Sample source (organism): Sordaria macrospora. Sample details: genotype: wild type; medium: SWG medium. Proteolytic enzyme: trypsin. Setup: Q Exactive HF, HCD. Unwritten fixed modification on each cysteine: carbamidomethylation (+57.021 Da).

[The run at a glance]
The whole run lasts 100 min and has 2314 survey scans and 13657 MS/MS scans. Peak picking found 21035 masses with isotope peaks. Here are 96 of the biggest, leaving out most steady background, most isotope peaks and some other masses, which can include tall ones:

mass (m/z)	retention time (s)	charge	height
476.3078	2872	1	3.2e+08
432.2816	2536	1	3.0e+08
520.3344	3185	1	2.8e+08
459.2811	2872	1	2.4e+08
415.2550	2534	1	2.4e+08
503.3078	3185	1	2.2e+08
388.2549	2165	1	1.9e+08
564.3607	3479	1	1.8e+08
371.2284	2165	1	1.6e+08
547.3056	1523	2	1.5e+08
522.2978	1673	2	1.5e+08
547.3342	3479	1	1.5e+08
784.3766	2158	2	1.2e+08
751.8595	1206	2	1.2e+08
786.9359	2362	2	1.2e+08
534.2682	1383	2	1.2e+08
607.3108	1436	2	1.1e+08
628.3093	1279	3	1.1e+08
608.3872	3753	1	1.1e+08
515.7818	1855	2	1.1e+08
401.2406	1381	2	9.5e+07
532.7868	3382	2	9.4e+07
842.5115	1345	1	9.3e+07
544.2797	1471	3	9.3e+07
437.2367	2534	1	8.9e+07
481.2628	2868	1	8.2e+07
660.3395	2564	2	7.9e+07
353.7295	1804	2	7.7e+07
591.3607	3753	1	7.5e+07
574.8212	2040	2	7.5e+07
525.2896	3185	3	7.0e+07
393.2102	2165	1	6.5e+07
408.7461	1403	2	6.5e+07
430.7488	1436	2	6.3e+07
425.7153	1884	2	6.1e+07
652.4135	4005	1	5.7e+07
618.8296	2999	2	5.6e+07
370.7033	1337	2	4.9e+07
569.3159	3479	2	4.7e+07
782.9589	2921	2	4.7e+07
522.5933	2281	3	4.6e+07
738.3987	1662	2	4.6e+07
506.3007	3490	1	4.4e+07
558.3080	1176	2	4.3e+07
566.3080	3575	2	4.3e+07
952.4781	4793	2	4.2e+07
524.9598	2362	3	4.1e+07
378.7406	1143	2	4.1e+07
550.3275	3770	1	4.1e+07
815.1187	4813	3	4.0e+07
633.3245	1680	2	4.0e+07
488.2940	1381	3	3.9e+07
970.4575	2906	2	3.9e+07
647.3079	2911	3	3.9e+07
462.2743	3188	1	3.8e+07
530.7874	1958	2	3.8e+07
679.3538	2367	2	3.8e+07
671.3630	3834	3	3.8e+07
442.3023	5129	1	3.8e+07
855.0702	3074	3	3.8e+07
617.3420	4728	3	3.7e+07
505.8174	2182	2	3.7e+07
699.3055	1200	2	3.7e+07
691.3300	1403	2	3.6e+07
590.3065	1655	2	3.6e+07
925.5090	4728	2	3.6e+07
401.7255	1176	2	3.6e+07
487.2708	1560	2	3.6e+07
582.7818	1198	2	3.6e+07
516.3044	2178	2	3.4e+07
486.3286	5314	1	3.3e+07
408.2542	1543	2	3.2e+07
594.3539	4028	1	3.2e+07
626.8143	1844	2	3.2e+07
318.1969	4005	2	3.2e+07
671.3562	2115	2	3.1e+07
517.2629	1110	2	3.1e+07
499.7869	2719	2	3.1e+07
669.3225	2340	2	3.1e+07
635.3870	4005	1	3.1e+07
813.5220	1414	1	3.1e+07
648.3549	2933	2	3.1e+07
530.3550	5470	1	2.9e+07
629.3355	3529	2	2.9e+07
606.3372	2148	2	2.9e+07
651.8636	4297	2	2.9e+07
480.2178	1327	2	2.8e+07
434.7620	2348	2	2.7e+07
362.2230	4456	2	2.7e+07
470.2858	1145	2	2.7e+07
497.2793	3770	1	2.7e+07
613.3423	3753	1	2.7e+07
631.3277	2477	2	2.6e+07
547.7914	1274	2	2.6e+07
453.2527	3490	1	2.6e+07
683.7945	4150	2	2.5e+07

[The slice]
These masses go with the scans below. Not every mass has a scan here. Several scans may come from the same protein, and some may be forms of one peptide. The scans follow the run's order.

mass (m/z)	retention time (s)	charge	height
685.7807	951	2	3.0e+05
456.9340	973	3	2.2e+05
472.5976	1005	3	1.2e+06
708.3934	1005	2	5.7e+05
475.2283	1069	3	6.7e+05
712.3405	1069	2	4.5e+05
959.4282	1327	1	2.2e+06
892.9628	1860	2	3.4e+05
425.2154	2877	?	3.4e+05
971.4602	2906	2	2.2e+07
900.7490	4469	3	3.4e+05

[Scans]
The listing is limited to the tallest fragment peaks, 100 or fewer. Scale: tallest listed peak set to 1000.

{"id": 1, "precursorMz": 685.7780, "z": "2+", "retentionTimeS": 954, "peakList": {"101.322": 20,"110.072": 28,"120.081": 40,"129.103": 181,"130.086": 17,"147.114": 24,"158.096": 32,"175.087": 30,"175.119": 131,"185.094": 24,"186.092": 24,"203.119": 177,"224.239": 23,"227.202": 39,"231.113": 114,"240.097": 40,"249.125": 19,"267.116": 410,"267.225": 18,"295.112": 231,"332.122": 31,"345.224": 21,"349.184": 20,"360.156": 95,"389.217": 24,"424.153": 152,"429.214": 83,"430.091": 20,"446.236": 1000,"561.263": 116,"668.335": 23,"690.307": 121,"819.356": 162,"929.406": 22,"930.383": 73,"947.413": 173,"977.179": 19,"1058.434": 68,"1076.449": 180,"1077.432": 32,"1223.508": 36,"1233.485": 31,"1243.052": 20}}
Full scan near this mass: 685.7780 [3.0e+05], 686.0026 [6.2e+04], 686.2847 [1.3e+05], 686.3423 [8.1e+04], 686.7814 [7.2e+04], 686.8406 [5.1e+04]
Top candidate: M[+15.9949]FEQEEDPSSR
Match confidence: 0.90
Protein: Protein phosphatase PP2A regulatory subunit B (SMACR_04241, A0A8S8ZUE0)
Peak annotations: {"120.081": "F immonium", "175.119": "y1", "185.094": "int(PS)", "231.113": "b2-CH4SO", "267.116": "a2", "295.112": "b2", "349.184": "y3", "360.156": "b3-CH4SO", "424.153": "b3", "429.214": "y4-NH3", "446.236": "y4", "561.263": "y5", "690.307": "y6", "819.356": "y7", "929.406": "y8-H2O", "930.383": "y8-NH3", "947.413": "y8", "1058.434": "y9-H2O", "1076.449": "y9", "1223.508": "y10"}

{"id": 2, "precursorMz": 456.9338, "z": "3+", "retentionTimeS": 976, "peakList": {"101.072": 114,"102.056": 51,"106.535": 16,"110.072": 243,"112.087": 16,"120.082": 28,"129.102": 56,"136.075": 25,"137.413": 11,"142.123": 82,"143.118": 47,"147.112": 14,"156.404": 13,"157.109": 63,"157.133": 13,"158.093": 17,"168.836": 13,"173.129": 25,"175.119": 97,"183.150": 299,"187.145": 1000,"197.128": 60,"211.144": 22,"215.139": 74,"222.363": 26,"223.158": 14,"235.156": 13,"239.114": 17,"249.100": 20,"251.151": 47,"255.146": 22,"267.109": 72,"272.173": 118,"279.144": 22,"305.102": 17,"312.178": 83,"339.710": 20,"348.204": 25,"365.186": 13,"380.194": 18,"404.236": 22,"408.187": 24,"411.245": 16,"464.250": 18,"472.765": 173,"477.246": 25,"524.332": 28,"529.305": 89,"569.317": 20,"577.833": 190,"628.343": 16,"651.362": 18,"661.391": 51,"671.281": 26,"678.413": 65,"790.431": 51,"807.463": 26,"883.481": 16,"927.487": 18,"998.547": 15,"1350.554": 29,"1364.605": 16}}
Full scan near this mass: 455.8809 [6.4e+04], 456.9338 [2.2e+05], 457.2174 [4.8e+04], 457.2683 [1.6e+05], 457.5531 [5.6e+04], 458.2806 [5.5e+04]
Top candidate: TIPIHEHLRPR
Match confidence: 0.99
Protein: Protein phosphatase PP2A regulatory subunit B (SMACR_04241, A0A8S8ZUE0)
Peak annotations: {"102.056": "E immonium", "110.072": "H immonium", "112.087": "R-NH3 immonium", "157.109": "y1-H2O", "158.093": "y1-NH3", "175.119": "y1", "183.150": "int(IP-CO)", "187.145": "a2", "197.128": "b2-H2O", "211.144": "int(IP)", "215.139": "b2", "223.158": "int(IH-CO)", "239.114": "int(HE-CO)", "249.100": "int(HE-H2O)", "251.151": "int(IH)", "255.146": "y2-NH3", "267.109": "int(HE)", "272.173": "y2", "339.710": "y5 2+", "348.204": "int(PIH)", "380.194": "int(IHE)", "404.236": "y6 2+", "411.245": "y3-NH3", "464.250": "y7-NH3 2+", "472.765": "y7 2+", "477.246": "int(PIHE)", "524.332": "y4-NH3", "529.305": "y8 2+", "569.317": "y9-NH3 2+", "577.833": "y9 2+", "661.391": "y5-NH3", "678.413": "y5", "790.431": "y6-NH3", "807.463": "y6", "927.487": "y7-NH3"}

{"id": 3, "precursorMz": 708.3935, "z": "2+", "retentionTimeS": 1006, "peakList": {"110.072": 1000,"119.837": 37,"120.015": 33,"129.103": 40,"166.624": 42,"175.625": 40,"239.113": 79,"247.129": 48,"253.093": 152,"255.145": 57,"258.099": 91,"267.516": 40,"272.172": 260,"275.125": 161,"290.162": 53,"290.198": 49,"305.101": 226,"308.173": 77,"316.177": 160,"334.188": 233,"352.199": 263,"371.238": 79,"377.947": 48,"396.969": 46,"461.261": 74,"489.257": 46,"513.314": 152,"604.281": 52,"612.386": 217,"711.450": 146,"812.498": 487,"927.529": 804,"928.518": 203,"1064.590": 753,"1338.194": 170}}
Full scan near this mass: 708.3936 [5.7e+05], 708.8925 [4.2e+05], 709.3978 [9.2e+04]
Top candidate: LTHHDTVVAAVPR
Match confidence: 0.99
Protein: Protein phosphatase PP2A regulatory subunit B (SMACR_04241, A0A8S8ZUE0)
Peak annotations: {"110.072": "H immonium", "239.113": "int(TH)", "247.129": "int(HH-CO)", "253.093": "int(HD)", "255.145": "y2-NH3", "272.172": "y2", "275.125": "int(HH)", "334.188": "b3-H2O", "352.199": "b3", "371.238": "y3", "461.261": "a4", "489.257": "b4", "513.314": "y5", "604.281": "b5", "612.386": "y6", "711.450": "y7", "812.498": "y8", "927.529": "y9", "1064.590": "y10"}

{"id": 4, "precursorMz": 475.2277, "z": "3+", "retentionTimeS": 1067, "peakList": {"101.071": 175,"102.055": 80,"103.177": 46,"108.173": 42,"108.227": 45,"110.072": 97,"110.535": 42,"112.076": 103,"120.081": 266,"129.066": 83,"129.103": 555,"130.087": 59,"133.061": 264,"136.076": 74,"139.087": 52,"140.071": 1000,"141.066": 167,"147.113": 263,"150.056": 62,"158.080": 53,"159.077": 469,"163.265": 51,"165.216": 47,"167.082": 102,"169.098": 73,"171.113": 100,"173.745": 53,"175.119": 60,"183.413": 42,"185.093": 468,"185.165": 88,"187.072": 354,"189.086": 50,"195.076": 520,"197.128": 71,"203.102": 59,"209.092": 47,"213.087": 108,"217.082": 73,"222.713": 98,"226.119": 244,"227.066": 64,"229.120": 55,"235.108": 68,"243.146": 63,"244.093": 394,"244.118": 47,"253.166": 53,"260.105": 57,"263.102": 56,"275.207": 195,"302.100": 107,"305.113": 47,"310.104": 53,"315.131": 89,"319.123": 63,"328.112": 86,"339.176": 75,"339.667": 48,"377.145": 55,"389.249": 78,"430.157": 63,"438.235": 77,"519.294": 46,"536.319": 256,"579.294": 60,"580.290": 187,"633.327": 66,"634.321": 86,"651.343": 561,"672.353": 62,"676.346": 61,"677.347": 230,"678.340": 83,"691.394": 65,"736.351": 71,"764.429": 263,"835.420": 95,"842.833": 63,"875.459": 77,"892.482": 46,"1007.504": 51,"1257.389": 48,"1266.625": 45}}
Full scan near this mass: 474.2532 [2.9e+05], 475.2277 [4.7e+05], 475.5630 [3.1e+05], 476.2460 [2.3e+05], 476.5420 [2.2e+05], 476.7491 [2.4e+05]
Top candidate: ETDADQIDFNKK
Match confidence: 0.99
Protein: Protein phosphatase PP2A regulatory subunit B (SMACR_04241, A0A8S8ZUE0)
Peak annotations: {"101.071": "Q immonium", "102.055": "a1", "120.081": "F immonium", "129.103": "y1-H2O", "130.087": "y1-NH3", "147.113": "y1", "203.102": "a2", "213.087": "b2-H2O", "275.207": "y2", "315.131": "int(ADQ)", "328.112": "b3-H2O", "377.145": "int(DFN)", "389.249": "y3", "430.157": "int(DADQ)", "438.235": "y7-NH3 2+", "519.294": "y4-NH3", "536.319": "y4", "633.327": "y5-H2O", "634.321": "y5-NH3", "651.343": "y5", "764.429": "y6", "875.459": "y7-NH3", "892.482": "y7", "1007.504": "y8"}

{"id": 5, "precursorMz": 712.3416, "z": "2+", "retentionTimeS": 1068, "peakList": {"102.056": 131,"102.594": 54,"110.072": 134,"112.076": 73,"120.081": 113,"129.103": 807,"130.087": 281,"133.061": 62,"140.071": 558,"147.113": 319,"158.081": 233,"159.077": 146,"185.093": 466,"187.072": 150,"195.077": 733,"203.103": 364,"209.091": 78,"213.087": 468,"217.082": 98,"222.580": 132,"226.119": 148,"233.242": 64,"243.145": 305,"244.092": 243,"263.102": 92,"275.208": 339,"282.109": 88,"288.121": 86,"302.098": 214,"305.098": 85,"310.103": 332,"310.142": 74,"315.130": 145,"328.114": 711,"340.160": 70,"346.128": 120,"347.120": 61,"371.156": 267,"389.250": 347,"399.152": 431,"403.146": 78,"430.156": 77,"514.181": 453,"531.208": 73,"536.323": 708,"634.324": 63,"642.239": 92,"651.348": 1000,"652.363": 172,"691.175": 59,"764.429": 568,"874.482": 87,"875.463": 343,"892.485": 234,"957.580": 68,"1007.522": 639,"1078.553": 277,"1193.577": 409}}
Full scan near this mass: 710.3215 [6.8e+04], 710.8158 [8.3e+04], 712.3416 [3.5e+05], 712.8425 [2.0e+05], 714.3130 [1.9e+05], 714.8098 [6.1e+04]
Same neutral mass as scan 4, in a different charge state and at about the same time. Recurring here: scan 4's y1, y2, y3, y4, y5, y6, y7 and y8.
Top candidate: ETDADQIDFNKK
Match confidence: 0.99
Protein: Protein phosphatase PP2A regulatory subunit B (SMACR_04241, A0A8S8ZUE0)
Peak annotations: {"102.056": "a1", "120.081": "F immonium", "129.103": "y1-H2O", "130.087": "y1-NH3", "147.113": "y1", "159.077": "int(DA-CO)", "187.072": "int(DA)", "203.103": "a2", "213.087": "b2-H2O", "217.082": "int(TD)", "243.145": "int(NK)", "244.092": "int(DQ)", "263.102": "int(DF)", "275.208": "y2", "288.121": "int(TDA)", "302.098": "int(DAD)", "315.130": "int(ADQ)", "328.114": "b3-H2O", "346.128": "b3", "389.250": "y3", "399.152": "b4-H2O", "403.146": "int(TDAD)", "430.156": "int(DADQ)", "514.181": "b5-H2O", "536.323": "y4", "634.324": "y5-NH3", "642.239": "b6-H2O", "651.348": "y5", "764.429": "y6", "874.482": "y7-H2O", "875.463": "y7-NH3", "892.485": "y7", "1007.522": "y8", "1078.553": "y9", "1193.577": "y10"}

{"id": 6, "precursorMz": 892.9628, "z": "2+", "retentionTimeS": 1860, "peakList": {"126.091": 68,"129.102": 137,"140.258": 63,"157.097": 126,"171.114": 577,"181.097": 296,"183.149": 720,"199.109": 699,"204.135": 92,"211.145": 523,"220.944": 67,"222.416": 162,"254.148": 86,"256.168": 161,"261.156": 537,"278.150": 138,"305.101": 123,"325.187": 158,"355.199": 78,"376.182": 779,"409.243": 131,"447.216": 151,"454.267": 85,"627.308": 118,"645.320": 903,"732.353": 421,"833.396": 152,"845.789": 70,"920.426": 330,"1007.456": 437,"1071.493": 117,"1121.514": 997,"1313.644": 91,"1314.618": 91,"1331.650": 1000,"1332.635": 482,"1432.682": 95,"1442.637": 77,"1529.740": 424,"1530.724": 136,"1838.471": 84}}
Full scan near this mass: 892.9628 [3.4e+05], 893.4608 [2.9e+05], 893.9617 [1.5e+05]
Top candidate: VGVPTPINSSTSPTAN[+0.9840]GGK
Match confidence: 0.99
Protein: Protein phosphatase PP2A regulatory subunit B (SMACR_04241, A0A8S8ZUE0)
Peak annotations: {"129.102": "a2", "157.097": "b2", "171.114": "int(PT-CO)", "181.097": "int(PT-H2O)", "183.149": "int(PI-CO)", "199.109": "int(PT)", "204.135": "y2", "211.145": "int(PI)", "254.148": "int(GVP)", "256.168": "b3", "261.156": "y3", "325.187": "int(PIN)", "355.199": "int(GVPT)", "376.182": "y4", "409.243": "int(PTPI)", "447.216": "y5", "454.267": "b5", "627.308": "y7-H2O", "645.320": "y7", "732.353": "y8", "833.396": "y9", "920.426": "y10", "1007.456": "y11", "1121.514": "y12", "1313.644": "y14-H2O", "1314.618": "y14-NH3", "1331.650": "y14", "1432.682": "y15", "1529.740": "y16"}

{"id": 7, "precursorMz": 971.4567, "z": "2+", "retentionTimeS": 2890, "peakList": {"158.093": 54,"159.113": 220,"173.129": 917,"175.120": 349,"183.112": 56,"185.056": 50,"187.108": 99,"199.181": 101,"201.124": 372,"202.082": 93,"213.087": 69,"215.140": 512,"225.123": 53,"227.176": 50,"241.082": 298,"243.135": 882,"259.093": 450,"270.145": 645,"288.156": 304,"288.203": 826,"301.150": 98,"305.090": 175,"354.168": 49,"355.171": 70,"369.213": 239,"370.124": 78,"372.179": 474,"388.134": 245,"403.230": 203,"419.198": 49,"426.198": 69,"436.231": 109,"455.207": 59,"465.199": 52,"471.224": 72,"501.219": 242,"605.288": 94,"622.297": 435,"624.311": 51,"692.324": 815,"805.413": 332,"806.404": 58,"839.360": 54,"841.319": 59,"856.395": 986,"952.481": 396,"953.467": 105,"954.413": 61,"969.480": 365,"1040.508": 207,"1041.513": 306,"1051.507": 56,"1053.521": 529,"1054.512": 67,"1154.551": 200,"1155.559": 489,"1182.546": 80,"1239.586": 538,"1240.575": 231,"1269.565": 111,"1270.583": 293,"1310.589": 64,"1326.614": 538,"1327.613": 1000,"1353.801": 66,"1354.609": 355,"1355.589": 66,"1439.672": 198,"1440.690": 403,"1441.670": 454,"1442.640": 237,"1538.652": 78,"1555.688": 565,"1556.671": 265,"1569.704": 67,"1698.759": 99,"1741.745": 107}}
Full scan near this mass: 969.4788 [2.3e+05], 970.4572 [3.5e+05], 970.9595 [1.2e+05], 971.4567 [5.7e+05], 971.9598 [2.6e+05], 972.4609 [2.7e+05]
Top candidate: SISVNSDGETFISSDDLR
Match confidence: 0.99
Protein: Protein phosphatase PP2A regulatory subunit B (SMACR_04241, A0A8S8ZUE0)
Peak annotations: {"158.093": "y1-NH3", "159.113": "int(SV-CO)", "173.129": "a2", "175.120": "y1", "183.112": "b2-H2O", "187.108": "int(SV)", "201.124": "b2", "202.082": "int(NS)", "270.145": "b3-H2O", "288.156": "b3", "288.203": "y2", "301.150": "int(SVN)", "369.213": "b4-H2O", "403.230": "y3", "605.288": "y5", "692.324": "y6", "805.413": "y7", "952.481": "y8", "1053.521": "y9", "1239.586": "y11", "1354.609": "y12", "1538.652": "y14-NH3", "1555.688": "y14"}

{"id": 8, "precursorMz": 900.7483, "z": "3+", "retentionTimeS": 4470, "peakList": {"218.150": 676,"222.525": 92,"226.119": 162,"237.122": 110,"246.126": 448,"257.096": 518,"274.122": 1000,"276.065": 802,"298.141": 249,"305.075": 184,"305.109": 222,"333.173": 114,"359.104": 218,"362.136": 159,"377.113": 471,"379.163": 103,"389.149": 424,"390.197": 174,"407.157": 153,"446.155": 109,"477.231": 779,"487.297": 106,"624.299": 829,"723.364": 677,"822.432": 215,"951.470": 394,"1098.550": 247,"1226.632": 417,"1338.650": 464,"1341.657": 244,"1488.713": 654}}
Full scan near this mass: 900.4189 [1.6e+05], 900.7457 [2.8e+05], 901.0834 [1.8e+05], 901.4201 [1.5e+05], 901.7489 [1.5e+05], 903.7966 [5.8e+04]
Top candidate: LCDTYENDSIFDKFEVVFSGDAK via the M+1 peak
Match confidence: 0.95
Alternative assignments: LCDTYEN[+0.9840]DSIFDKFEVVFSGDAK (0.05)
Protein: Protein phosphatase PP2A regulatory subunit B (SMACR_04241, A0A8S8ZUE0)
Peak annotations, assuming the first: {"218.150": "y2", "246.126": "a2", "274.122": "b2", "276.065": "int(CD)", "333.173": "y3", "359.104": "int(CDT-H2O)", "377.113": "int(CDT)", "389.149": "b3", "390.197": "y4", "407.157": "int(YEN)", "477.231": "y5", "624.299": "y6", "723.364": "y7", "822.432": "y8", "951.470": "y9", "1098.550": "y10", "1226.632": "y11", "1341.657": "y12", "1488.713": "y13"}

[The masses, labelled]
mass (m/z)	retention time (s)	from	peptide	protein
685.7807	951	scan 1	M[+15.9949]FEQEEDPSSR	Protein phosphatase PP2A regulatory subunit B (A0A8S8ZUE0)
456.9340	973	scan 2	TIPIHEHLRPR	Protein phosphatase PP2A regulatory subunit B (A0A8S8ZUE0)
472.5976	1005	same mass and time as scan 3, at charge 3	LTHHDTVVAAVPR	Protein phosphatase PP2A regulatory subunit B (A0A8S8ZUE0)
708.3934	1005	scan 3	LTHHDTVVAAVPR	Protein phosphatase PP2A regulatory subunit B (A0A8S8ZUE0)
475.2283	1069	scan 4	ETDADQIDFNKK	Protein phosphatase PP2A regulatory subunit B (A0A8S8ZUE0)
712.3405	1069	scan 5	ETDADQIDFNKK	Protein phosphatase PP2A regulatory subunit B (A0A8S8ZUE0)
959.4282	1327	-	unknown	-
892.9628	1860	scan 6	VGVPTPINSSTSPTAN[+0.9840]GGK	Protein phosphatase PP2A regulatory subunit B (A0A8S8ZUE0)
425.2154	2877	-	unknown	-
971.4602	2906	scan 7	SISVNSDGETFISSDDLR	Protein phosphatase PP2A regulatory subunit B (A0A8S8ZUE0)
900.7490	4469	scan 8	LCDTYENDSIFDKFEVVFSGDAK via the M+1 peak	Protein phosphatase PP2A regulatory subunit B (A0A8S8ZUE0)

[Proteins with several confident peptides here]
- Scans 1, 2, 3, 4, 5, 6, 7 and 8: 7 peptides of Protein phosphatase PP2A regulatory subunit B (SMACR_04241, A0A8S8ZUE0). These scans cover residues 168-180, 193-210, 279-289, 333-366, 404-422 and 443-454 of its 481 residues.